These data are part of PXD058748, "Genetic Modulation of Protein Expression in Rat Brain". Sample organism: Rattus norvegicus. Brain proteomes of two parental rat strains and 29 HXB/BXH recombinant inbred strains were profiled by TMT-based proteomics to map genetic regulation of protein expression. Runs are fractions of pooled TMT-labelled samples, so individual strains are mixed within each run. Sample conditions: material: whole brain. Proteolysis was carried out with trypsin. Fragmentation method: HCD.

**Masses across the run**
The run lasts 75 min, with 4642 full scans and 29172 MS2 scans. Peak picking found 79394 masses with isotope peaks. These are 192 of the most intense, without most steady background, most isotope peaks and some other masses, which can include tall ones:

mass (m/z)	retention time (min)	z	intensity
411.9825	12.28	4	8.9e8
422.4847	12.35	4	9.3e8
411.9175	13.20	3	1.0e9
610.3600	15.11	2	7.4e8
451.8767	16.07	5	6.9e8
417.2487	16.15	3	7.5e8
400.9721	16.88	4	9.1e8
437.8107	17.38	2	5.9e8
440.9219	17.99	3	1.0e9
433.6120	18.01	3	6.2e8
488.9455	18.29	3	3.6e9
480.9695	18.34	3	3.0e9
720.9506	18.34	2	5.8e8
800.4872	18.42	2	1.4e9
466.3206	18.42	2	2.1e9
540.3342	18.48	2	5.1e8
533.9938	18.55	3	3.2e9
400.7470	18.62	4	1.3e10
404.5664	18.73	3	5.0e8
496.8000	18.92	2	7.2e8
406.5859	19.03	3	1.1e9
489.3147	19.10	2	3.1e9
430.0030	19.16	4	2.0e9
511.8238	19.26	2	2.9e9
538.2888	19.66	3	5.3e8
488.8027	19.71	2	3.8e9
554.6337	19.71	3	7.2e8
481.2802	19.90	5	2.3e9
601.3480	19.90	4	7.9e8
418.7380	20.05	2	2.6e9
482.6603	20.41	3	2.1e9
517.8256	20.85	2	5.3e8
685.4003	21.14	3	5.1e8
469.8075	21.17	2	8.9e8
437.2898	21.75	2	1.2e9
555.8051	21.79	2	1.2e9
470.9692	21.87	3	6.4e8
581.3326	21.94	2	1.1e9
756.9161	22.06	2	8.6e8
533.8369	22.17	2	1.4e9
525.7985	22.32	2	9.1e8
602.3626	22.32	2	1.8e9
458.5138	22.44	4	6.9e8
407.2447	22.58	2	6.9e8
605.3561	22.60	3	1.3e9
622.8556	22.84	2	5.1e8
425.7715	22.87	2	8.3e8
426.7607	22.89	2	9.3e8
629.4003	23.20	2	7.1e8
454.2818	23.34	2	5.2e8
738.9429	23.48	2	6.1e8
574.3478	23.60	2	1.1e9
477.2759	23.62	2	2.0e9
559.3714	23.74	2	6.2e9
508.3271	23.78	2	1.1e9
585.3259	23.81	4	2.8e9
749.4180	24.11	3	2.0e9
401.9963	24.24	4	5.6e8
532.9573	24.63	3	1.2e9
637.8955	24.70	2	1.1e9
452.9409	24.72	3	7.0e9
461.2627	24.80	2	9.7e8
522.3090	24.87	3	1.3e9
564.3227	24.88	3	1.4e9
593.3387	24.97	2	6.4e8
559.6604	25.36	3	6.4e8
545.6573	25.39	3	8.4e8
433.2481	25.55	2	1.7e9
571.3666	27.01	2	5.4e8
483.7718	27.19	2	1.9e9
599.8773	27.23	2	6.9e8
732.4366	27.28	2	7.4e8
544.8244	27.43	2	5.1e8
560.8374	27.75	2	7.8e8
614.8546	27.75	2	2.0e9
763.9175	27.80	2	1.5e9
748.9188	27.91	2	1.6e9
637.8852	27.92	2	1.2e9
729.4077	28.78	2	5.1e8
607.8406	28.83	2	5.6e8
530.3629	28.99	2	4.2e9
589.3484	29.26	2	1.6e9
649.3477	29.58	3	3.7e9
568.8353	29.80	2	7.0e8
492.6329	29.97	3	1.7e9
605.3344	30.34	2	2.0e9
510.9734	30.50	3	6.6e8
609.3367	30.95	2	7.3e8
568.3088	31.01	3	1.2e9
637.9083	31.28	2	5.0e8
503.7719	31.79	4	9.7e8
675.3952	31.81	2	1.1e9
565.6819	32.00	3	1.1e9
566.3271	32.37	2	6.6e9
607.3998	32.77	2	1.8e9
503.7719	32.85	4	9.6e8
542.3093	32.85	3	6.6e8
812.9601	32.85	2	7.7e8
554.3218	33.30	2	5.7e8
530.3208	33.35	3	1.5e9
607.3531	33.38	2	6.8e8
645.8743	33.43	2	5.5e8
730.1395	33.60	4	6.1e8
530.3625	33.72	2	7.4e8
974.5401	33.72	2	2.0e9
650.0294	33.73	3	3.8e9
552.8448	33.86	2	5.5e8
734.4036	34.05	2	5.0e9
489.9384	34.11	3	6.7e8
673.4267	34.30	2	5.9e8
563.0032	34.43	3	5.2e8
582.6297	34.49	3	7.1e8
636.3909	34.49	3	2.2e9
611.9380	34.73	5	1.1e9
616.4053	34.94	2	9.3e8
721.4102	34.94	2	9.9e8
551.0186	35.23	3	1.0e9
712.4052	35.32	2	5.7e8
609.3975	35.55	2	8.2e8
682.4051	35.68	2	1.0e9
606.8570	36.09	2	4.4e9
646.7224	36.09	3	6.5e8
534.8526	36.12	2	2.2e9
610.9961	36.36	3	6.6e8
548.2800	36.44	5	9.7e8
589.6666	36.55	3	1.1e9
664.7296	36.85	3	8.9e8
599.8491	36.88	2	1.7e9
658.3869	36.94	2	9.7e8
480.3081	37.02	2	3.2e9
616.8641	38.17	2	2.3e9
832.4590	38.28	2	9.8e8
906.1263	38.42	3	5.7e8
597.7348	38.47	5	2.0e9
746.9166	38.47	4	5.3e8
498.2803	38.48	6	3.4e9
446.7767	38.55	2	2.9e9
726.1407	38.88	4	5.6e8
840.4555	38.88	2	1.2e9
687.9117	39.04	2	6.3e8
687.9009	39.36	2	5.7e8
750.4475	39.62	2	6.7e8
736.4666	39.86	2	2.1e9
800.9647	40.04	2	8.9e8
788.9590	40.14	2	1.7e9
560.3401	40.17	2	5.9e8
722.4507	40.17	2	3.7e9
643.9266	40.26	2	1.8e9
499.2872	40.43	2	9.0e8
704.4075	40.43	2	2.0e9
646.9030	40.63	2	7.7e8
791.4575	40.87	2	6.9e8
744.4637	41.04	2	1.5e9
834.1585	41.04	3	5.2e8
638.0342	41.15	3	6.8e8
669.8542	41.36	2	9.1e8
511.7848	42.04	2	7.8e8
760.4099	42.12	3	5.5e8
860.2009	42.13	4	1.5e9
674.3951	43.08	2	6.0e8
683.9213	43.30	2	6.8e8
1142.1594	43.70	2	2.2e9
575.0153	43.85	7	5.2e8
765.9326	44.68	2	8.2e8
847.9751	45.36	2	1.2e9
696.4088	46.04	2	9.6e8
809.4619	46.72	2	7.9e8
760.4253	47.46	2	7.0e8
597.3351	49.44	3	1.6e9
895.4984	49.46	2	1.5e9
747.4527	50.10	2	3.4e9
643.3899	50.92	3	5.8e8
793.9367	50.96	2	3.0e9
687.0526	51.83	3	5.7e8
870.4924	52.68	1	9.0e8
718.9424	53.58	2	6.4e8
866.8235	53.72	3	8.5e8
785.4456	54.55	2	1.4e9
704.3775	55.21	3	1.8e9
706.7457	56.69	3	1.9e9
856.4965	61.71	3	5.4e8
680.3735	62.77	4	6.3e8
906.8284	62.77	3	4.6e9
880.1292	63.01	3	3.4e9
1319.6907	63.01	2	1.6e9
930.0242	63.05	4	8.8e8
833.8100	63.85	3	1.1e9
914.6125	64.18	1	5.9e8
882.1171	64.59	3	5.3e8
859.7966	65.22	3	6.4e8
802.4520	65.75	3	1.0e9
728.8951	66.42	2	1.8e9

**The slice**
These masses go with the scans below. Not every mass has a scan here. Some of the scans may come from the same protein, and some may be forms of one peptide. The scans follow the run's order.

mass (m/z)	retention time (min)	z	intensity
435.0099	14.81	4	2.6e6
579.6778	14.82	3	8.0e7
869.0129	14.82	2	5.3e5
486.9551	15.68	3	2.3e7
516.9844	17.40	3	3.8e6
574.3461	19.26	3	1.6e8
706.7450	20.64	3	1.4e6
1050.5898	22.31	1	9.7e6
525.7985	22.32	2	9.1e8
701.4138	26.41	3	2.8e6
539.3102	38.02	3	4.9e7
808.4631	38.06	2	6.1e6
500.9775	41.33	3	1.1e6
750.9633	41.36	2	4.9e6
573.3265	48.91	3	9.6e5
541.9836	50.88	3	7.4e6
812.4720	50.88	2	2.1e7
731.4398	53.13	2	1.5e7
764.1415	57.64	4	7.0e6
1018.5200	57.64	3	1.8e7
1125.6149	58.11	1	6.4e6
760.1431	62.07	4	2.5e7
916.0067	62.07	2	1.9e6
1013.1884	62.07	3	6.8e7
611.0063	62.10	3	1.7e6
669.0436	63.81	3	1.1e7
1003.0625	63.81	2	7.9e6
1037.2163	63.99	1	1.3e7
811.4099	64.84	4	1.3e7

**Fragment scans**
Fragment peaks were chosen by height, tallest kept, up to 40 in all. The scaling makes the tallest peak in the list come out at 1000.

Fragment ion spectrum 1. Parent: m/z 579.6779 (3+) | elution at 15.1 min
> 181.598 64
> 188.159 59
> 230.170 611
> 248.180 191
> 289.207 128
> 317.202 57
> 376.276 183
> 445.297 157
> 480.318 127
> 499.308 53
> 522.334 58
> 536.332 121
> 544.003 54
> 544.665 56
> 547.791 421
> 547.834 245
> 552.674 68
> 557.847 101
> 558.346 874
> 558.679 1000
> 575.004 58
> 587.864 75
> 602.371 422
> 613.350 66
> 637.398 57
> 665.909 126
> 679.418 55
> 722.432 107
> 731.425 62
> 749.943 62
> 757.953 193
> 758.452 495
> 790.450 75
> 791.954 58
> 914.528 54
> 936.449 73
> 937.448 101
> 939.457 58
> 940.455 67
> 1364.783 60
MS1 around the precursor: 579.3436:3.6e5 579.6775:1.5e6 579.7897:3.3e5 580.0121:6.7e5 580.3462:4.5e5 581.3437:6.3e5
Top candidate: (+229.16)-SM(+15.99)VNTK(+229.16)PEK(+229.16)
Match confidence: high, 99%
Fragment annotation: 376.276 y1, 602.371 y3, 480.318 y4(2+), 587.864 y6(2+), 637.398 y7(2+), 317.202 b1, 522.334 y5-NH3(2+), 499.308 b3-CH4SO, 613.350 b4-CH4SO, 289.207 a1, 558.346 precursor-CH4SO(3+), 230.170 intact tag, 558.679 precursor-CH4SO(3+) M+1

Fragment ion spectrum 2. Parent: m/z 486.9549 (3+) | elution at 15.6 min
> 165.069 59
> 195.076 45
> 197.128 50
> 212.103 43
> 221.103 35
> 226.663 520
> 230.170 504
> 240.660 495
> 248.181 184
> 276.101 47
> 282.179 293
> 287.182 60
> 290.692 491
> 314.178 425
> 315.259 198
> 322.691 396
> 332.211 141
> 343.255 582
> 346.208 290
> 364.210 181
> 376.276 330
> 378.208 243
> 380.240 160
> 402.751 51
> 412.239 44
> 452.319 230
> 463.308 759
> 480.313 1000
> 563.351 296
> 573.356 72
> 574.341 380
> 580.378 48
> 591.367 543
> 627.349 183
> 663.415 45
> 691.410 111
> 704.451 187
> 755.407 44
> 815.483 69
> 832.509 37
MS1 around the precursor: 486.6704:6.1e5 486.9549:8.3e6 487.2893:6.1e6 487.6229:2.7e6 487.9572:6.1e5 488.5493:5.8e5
Top candidate: (+229.16)-LHM(+15.99)QLQSK(+229.16)
Match confidence: high, 99%
Fragment annotation: 376.276 y1, 463.308 y2, 591.367 y3, 704.451 y4, 832.509 y5, 343.255 b1, 480.313 b2, 240.660 b2(2+), 627.349 b3, 314.178 b3(2+), 755.407 b4, 378.208 b4(2+), 573.356 y3-H2O, 574.341 y3-NH3, 287.182 y3-H2O(2+), 815.483 y5-NH3, 563.351 b3-CH4SO, 691.410 b4-CH4SO, 315.259 a1, 452.319 a2, 276.101 int M(+15.99)Q, 230.170 intact tag

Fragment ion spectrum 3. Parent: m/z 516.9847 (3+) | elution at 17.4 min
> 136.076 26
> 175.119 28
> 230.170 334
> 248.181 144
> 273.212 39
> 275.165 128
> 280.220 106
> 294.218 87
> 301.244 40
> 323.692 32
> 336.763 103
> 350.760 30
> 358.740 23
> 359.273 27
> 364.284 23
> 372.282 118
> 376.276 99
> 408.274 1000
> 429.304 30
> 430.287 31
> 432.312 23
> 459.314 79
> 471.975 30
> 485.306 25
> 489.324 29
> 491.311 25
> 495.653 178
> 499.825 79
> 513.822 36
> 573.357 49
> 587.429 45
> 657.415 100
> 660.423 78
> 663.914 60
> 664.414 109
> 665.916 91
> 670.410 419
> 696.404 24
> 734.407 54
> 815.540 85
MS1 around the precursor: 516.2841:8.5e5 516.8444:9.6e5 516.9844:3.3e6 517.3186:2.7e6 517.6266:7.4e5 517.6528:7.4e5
Top candidate: (+229.16)-K(+229.16)IDPNM(+15.99)K(+229.16)
Match confidence: high, 98%
Fragment annotation: 376.276 y1, 734.407 y4, 587.429 b1, 294.218 b1(2+), 350.760 b2(2+), 815.540 b3, 408.274 b3(2+), 513.822 b5(2+), 459.314 y2-CH4SO, 573.357 y3-CH4SO, 670.410 y4-CH4SO, 495.653 precursor-CH4SO(3+), 230.170 intact tag

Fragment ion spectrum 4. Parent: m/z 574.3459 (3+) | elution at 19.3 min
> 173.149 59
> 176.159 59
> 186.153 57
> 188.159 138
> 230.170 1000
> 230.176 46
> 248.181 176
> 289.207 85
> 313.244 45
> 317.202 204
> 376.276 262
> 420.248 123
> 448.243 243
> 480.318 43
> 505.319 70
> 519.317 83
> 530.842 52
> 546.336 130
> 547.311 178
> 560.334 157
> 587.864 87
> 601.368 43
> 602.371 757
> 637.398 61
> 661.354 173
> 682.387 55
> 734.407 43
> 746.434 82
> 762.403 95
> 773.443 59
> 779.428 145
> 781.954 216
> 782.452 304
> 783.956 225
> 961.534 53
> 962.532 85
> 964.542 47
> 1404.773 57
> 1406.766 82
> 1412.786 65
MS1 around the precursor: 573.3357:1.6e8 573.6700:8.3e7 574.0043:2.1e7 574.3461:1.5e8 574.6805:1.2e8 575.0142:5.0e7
Against scan 1, the neutral mass is about 16.00 Da lighter. Recurring here: scan 1's b1, y1, y3, y4(2+), y6(2+) and y7(2+).
Top candidate: (+229.16)-SMVNTK(+229.16)PEK(+229.16)
Match confidence: high, 99%
Fragment annotation: 376.276 y1, 505.319 y2, 602.371 y3, 480.318 y4(2+), 530.842 y5(2+), 587.864 y6(2+), 637.398 y7(2+), 317.202 b1, 448.243 b2, 547.311 b3, 661.354 b4, 762.403 b5, 560.334 b6(2+), 289.207 a1, 420.248 a2, 519.317 a3, 734.407 a5, 230.170 intact tag

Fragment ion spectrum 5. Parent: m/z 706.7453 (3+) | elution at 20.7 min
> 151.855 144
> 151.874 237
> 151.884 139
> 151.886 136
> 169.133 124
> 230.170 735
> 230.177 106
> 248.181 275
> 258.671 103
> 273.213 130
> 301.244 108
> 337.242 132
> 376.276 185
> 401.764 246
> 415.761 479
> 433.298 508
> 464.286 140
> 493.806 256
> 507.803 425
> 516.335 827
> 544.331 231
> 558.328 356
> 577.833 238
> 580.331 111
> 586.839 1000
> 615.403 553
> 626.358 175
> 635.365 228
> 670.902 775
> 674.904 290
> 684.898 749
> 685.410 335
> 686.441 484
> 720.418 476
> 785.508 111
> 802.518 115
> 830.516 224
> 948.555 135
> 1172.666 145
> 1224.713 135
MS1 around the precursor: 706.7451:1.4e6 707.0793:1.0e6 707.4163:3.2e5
Top candidate: (+229.16)-NK(+229.16)EPSTGPVAVM(+15.99)GK(+229.16)
Match confidence: high, 99%
Fragment annotation: 376.276 y1, 433.298 y2, 580.331 y3, 830.516 b3, 415.761 b3(2+), 464.286 b4(2+), 507.803 b5(2+), 558.328 b6(2+), 1172.666 b7, 586.839 b7(2+), 635.365 b8(2+), 684.898 b9(2+), 720.418 b10(2+), 516.335 y3-CH4SO, 615.403 y4-CH4SO, 686.441 y5-CH4SO, 785.508 y6-CH4SO, 1224.713 y11-CH4SO, 577.833 b7-H2O(2+), 626.358 b8-H2O(2+), 802.518 a3, 685.410 precursor-CH4SO(3+), 230.170 intact tag

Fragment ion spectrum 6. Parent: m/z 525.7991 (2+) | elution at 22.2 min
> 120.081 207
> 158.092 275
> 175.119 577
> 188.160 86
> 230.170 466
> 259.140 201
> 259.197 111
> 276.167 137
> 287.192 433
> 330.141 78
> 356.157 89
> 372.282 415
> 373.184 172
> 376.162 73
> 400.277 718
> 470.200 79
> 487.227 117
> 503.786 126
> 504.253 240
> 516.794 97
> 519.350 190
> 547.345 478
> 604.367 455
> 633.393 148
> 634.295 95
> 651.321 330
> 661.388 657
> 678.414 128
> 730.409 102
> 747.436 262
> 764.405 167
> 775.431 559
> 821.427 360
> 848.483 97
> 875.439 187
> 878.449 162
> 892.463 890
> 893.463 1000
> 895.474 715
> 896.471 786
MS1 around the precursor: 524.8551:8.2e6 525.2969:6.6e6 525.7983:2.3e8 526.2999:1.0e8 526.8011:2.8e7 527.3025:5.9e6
Top candidate: (+229.16)-GLFGGNTR
Match confidence: high, 99%
Fragment annotation: 175.119 y1, 276.167 y2, 504.253 y5, 651.321 y6, 764.405 y7, 287.192 b1, 400.277 b2, 547.345 b3, 604.367 b4, 661.388 b5, 775.431 b6, 158.092 y1-NH3, 259.140 y2-NH3, 373.184 y3-NH3, 487.227 y5-NH3, 634.295 y6-NH3, 259.197 a1, 372.282 a2, 519.350 a3, 633.393 a5, 747.436 a6, 516.794 precursor-H2O(2+), 330.141 int GGNT, 376.162 int FGGN, 120.081 immonium F, 230.170 intact tag

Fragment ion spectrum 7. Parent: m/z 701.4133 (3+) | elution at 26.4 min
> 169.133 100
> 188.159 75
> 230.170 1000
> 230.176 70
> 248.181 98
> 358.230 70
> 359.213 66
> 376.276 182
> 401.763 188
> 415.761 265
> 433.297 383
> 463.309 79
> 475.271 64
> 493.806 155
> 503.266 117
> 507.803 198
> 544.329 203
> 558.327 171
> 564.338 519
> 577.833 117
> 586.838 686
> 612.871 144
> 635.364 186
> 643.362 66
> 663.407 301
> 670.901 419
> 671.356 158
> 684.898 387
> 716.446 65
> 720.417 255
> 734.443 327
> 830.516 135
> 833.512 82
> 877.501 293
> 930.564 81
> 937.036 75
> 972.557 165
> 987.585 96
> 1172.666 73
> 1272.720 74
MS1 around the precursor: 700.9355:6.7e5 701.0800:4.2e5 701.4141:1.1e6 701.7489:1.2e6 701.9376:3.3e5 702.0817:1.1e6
Relative to scan 5, the neutral mass is about 16.00 Da lighter. Recurring here: that scan's b6(2+), b7, b7(2+), b8(2+), b9(2+), b10(2+), y1 and y2. Shifted by that mass: scan 5's y3 to 564.338.
Top candidate: (+229.16)-NK(+229.16)EPSTGPVAVMGK(+229.16)
Match confidence: high, 99%
Fragment annotation: 376.276 y1, 433.297 y2, 564.338 y3, 663.407 y4, 734.443 y5, 833.512 y6, 930.564 y7, 987.585 y8, 1272.720 y11, 830.516 b3, 415.761 b3(2+), 507.803 b5(2+), 558.327 b6(2+), 1172.666 b7, 586.838 b7(2+), 635.364 b8(2+), 684.898 b9(2+), 720.417 b10(2+), 359.213 y5-NH3(2+), 577.833 b7-H2O(2+), 230.170 intact tag

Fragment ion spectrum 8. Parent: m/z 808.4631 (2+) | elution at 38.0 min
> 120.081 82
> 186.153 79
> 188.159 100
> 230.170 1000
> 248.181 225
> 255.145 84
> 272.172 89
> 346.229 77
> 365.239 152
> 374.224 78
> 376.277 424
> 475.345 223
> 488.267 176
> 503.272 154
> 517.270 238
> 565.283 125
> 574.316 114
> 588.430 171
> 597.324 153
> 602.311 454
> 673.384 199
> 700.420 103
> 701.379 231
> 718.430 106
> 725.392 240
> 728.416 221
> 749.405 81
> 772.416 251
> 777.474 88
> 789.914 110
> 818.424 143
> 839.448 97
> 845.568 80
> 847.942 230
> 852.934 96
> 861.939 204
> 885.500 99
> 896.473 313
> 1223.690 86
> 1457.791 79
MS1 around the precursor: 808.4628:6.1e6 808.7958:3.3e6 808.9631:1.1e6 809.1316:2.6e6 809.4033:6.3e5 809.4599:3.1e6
Top candidate: (+229.16)-YGFIEGHVVIPR
Match confidence: high, 99%
Fragment annotation: 272.172 y2, 777.474 y7, 1223.690 y11, 597.324 b3, 839.448 b5, 896.473 b6, 517.270 b7(2+), 255.145 y2-NH3, 365.239 a1, 120.081 immonium F, 230.170 intact tag

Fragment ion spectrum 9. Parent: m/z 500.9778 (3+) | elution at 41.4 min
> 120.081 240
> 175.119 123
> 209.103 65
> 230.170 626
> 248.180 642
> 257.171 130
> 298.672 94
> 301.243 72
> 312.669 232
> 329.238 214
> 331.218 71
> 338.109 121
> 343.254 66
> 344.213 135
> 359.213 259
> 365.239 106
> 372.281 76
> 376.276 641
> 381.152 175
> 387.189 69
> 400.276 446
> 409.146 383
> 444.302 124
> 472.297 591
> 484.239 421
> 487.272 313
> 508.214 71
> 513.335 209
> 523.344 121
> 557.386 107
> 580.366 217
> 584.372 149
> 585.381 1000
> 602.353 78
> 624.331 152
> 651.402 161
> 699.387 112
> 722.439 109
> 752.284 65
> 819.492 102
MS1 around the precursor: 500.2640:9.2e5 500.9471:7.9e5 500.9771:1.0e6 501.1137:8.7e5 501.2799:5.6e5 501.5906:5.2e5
Top candidate: (+229.16)-ELLPPAAGFK(+229.16)
Match confidence: high, 99%
Fragment annotation: 376.276 y1, 523.344 y2, 580.366 y3, 651.402 y4, 722.439 y5, 819.492 y6, 359.213 b1, 472.297 b2, 585.381 b3, 331.218 a1, 444.302 a2, 557.386 a3, 120.081 immonium F, 230.170 intact tag

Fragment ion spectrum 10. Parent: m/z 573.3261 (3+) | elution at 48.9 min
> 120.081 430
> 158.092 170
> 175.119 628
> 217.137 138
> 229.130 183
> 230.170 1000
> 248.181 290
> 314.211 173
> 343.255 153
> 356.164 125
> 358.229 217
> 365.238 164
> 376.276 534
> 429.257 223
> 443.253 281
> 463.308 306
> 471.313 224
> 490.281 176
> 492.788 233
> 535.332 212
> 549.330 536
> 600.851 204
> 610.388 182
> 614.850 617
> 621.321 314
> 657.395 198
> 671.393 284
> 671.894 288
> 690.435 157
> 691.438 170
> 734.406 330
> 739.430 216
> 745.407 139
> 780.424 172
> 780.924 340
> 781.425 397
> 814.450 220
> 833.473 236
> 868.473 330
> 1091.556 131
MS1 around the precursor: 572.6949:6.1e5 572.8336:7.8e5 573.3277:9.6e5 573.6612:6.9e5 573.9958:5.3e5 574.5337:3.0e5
Top candidate: (+229.16)-GALREEVLMLMAR
Match confidence: high, 99%
Fragment annotation: 175.119 y1, 490.281 y4, 621.321 y5, 734.406 y6, 833.473 y7, 1091.556 y9, 358.229 b2, 471.313 b3, 314.211 b4(2+), 443.253 b6(2+), 492.788 b7(2+), 549.330 b8(2+), 614.850 b9(2+), 671.393 b10(2+), 158.092 y1-NH3, 229.130 y2-NH3, 610.388 b4-NH3, 739.430 b5-NH3, 868.473 b6-NH3, 230.170 intact tag, 671.894 b10(2+) M+1

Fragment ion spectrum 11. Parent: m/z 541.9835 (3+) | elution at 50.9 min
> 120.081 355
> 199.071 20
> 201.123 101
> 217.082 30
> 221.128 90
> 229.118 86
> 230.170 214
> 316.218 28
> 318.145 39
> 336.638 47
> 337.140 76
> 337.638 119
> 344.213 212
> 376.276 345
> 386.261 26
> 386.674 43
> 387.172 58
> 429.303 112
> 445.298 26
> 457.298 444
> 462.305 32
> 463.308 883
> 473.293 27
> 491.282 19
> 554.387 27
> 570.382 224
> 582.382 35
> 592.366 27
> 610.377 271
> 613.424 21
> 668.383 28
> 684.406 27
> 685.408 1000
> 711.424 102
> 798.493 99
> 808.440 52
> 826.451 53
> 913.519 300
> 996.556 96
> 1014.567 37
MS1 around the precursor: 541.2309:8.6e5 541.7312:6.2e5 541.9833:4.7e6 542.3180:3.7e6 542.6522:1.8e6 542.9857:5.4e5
Top candidate: (+229.16)-NLLDLDTFSK(+229.16)
Match confidence: high, 99%
Fragment annotation: 376.276 y1, 463.308 y2, 610.377 y3, 711.424 y4, 826.451 y5, 344.213 b1, 457.298 b2, 570.382 b3, 685.408 b4, 798.493 b5, 913.519 b6, 1014.567 b7, 445.298 y2-H2O, 592.366 y3-H2O, 808.440 y5-H2O, 668.383 b4-NH3, 996.556 b7-H2O, 316.218 a1, 429.303 a2, 199.071 int DT-H2O, 201.123 int LD-CO, 217.082 int DT, 229.118 int LD, 120.081 immonium F, 230.170 intact tag

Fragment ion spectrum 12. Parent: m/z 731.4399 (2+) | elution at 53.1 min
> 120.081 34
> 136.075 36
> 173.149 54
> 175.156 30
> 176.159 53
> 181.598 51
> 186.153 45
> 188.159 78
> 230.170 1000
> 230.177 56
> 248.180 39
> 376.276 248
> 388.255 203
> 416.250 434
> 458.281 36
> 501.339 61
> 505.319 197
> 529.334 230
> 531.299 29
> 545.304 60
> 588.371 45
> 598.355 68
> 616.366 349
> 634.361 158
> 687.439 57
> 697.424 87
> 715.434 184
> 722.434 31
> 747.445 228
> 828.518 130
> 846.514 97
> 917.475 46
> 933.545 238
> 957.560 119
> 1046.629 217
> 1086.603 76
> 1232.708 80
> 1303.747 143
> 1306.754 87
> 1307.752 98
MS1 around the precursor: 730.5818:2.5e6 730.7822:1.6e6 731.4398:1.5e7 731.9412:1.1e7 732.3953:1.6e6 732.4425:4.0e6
Top candidate: (+229.16)-WLSVLEEK(+229.16)
Match confidence: high, 99%
Fragment annotation: 376.276 y1, 505.319 y2, 634.361 y3, 747.445 y4, 846.514 y5, 933.545 y6, 1046.629 y7, 416.250 b1, 529.334 b2, 616.366 b3, 715.434 b4, 828.518 b5, 957.560 b6, 1086.603 b7, 598.355 b3-H2O, 697.424 b4-H2O, 388.255 a1, 501.339 a2, 588.371 a3, 687.439 a4, 722.434 precursor-H2O(2+), 230.170 intact tag

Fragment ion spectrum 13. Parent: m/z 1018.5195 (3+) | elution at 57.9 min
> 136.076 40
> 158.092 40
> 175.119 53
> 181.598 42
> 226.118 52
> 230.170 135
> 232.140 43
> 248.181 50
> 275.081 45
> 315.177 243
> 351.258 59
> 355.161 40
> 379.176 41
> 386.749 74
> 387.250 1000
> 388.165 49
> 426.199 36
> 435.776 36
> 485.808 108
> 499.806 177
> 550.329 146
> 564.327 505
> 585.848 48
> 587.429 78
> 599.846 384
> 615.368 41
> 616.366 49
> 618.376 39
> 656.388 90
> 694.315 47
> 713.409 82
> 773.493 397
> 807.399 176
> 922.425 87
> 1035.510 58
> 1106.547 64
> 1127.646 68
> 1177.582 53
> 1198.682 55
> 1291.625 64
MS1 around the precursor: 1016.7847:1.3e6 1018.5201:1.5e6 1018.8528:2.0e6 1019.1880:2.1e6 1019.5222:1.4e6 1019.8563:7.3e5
Top candidate: (+229.16)-K(+229.16)ADPQEAINC(+57.02)LNAAIDIYTDM(+15.99)GR
Match confidence: high, 99%
Fragment annotation: 175.119 y1, 232.140 y2, 379.176 y3, 587.429 b1, 773.493 b3, 387.250 b3(2+), 435.776 b4(2+), 499.806 b5(2+), 1127.646 b6, 564.327 b6(2+), 1198.682 b7, 599.846 b7(2+), 656.388 b8(2+), 713.409 b9(2+), 158.092 y1-NH3, 315.177 y3-CH4SO, 694.315 y6-CH4SO, 807.399 y7-CH4SO, 922.425 y8-CH4SO, 1035.510 y9-CH4SO, 1106.547 y10-CH4SO, 1177.582 y11-CH4SO, 1291.625 y12-CH4SO, 226.118 int PQ, 275.081 int NC(+57.02), 355.161 int PQE, 388.165 int INC(+57.02), 426.199 int PQEA, 136.076 immonium Y, 230.170 intact tag

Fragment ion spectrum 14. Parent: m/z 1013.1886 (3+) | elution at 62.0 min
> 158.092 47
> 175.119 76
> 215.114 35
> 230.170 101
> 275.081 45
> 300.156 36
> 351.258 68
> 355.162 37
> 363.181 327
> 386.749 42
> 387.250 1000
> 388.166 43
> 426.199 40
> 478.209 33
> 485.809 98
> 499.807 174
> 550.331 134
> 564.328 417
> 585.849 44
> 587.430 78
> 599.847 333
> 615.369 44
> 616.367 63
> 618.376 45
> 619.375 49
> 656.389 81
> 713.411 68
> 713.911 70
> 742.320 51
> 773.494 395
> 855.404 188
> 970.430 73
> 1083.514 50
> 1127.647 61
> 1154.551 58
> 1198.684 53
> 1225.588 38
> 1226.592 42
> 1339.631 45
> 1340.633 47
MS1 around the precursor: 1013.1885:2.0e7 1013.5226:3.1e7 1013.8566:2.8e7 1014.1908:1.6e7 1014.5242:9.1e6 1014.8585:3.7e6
Relative to scan 13, this peptide measures about 15.99 Da lighter. The peaks in common include scan 13's b5(2+), b6, b6(2+), b7, b7(2+), b8(2+), b9(2+) and y1. Moved by the same mass: that scan's y3 to 363.181.
Top candidate: (+229.16)-K(+229.16)ADPQEAINC(+57.02)LNAAIDIYTDMGR
Match confidence: high, 99%
Fragment annotation: 175.119 y1, 363.181 y3, 478.209 y4, 742.320 y6, 855.404 y7, 970.430 y8, 1083.514 y9, 1154.551 y10, 1225.588 y11, 1339.631 y12, 587.430 b1, 773.494 b3, 387.250 b3(2+), 499.807 b5(2+), 1127.647 b6, 564.328 b6(2+), 1198.684 b7, 599.847 b7(2+), 656.389 b8(2+), 713.411 b9(2+), 158.092 y1-NH3, 215.114 y2-NH3, 275.081 int NC(+57.02), 300.156 int AID, 355.162 int PQE, 388.166 int INC(+57.02), 426.199 int PQEA, 230.170 intact tag, 713.911 b9(2+) M+1, 1226.592 y11 M+1, 1340.633 y12 M+1

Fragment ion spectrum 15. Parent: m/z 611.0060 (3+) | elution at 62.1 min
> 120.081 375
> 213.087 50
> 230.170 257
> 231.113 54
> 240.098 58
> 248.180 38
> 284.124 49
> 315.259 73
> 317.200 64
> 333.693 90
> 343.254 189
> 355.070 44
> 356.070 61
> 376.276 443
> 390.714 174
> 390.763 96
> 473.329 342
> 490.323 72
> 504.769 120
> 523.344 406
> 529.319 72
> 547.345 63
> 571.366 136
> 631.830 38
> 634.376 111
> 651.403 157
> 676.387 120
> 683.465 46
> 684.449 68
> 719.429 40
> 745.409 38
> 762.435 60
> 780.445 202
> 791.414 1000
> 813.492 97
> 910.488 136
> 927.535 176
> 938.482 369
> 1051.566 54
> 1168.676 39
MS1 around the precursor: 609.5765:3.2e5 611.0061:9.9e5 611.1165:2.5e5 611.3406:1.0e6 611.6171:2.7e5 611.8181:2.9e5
Top candidate: (+229.16)-IFGEDFIEQFK(+229.16)
Match confidence: high, 99%
Fragment annotation: 376.276 y1, 523.344 y2, 651.403 y3, 780.445 y4, 343.254 b1, 490.323 b2, 547.345 b3, 676.387 b4, 791.414 b5, 938.482 b6, 1051.566 b7, 634.376 y3-NH3, 762.435 y4-H2O, 315.259 a1, 910.488 a6, 120.081 immonium F, 230.170 intact tag

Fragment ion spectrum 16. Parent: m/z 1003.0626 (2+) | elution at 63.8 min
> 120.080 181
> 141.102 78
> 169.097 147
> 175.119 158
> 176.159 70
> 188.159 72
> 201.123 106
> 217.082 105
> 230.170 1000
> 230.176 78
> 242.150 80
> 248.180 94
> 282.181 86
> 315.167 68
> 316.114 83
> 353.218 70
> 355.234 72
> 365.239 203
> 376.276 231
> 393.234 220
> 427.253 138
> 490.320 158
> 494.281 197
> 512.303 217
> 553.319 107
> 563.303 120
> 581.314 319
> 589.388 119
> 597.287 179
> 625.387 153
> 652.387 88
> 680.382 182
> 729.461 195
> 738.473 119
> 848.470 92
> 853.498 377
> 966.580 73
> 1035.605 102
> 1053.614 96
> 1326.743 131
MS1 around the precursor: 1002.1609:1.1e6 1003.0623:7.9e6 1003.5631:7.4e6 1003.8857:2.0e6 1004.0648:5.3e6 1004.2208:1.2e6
Top candidate: (+229.16)-YTSVPALAEDILQLSR
Match confidence: fairly high, 90%
Fragment annotation: 175.119 y1, 729.461 y6, 393.234 b1, 494.281 b2, 581.314 b3, 680.382 b4, 848.470 b6, 563.303 b3-H2O, 365.239 a1, 553.319 a3, 652.387 a4, 282.181 int PAL, 316.114 int AED, 353.218 int PALA, 355.234 int ILQ, 597.287 int PALAED, 230.170 intact tag

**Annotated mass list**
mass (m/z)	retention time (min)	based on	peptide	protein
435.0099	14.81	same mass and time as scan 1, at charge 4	(+229.16)-SM(+15.99)VNTK(+229.16)PEK(+229.16)	Cdc37
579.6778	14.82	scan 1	(+229.16)-SM(+15.99)VNTK(+229.16)PEK(+229.16)	Cdc37
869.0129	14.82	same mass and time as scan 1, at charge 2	(+229.16)-SM(+15.99)VNTK(+229.16)PEK(+229.16)	Cdc37
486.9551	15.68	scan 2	(+229.16)-LHM(+15.99)QLQSK(+229.16)	Napb
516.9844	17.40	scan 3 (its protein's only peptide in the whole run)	(+229.16)-K(+229.16)IDPNM(+15.99)K(+229.16)	Dync1li1 (rests on one peptide)
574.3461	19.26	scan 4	(+229.16)-SMVNTK(+229.16)PEK(+229.16)	Cdc37
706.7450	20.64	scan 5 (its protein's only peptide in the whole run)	(+229.16)-NK(+229.16)EPSTGPVAVM(+15.99)GK(+229.16)	Dnajb5 (rests on one peptide)
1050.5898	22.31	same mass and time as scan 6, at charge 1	(+229.16)-GLFGGNTR	Napb
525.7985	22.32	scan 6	(+229.16)-GLFGGNTR	Napb
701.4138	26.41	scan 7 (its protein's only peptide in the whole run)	(+229.16)-NK(+229.16)EPSTGPVAVMGK(+229.16)	Dnajb5 (rests on one peptide)
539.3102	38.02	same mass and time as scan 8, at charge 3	(+229.16)-YGFIEGHVVIPR	Cd44
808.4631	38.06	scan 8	(+229.16)-YGFIEGHVVIPR	Cd44
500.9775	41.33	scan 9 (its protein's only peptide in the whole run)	(+229.16)-ELLPPAAGFK(+229.16)	Xxylt1 (rests on one peptide)
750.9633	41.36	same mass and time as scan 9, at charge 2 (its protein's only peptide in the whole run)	(+229.16)-ELLPPAAGFK(+229.16)	Xxylt1 (rests on one peptide)
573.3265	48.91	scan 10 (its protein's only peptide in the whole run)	(+229.16)-GALREEVLMLMAR	Ptcd3 (rests on one peptide)
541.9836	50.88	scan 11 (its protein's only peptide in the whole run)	(+229.16)-NLLDLDTFSK(+229.16)	Cpne9 (rests on one peptide)
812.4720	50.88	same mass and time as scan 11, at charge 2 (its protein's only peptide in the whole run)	(+229.16)-NLLDLDTFSK(+229.16)	Cpne9 (rests on one peptide)
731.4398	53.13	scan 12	(+229.16)-WLSVLEEK(+229.16)	Aacs
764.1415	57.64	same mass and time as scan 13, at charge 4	(+229.16)-K(+229.16)ADPQEAINC(+57.02)LNAAIDIYTDM(+15.99)GR	Napb
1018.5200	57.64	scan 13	(+229.16)-K(+229.16)ADPQEAINC(+57.02)LNAAIDIYTDM(+15.99)GR	Napb
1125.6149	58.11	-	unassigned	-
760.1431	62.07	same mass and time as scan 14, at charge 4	(+229.16)-K(+229.16)ADPQEAINC(+57.02)LNAAIDIYTDMGR	Napb
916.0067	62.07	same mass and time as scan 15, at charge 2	(+229.16)-IFGEDFIEQFK(+229.16)	Hspa12a
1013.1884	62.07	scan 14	(+229.16)-K(+229.16)ADPQEAINC(+57.02)LNAAIDIYTDMGR	Napb
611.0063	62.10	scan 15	(+229.16)-IFGEDFIEQFK(+229.16)	Hspa12a
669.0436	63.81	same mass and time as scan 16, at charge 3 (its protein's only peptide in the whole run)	(+229.16)-YTSVPALAEDILQLSR	Miga2 (rests on one peptide)
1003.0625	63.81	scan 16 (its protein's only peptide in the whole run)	(+229.16)-YTSVPALAEDILQLSR	Miga2 (rests on one peptide)
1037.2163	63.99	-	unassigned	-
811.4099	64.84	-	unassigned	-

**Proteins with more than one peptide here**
- Scans 2, 6, 13 and 14: 3 peptides of Beta-soluble NSF attachment protein (Napb, P85969). These scans cover residues 30-37, 71-78 and 94-116 of its 297 residues.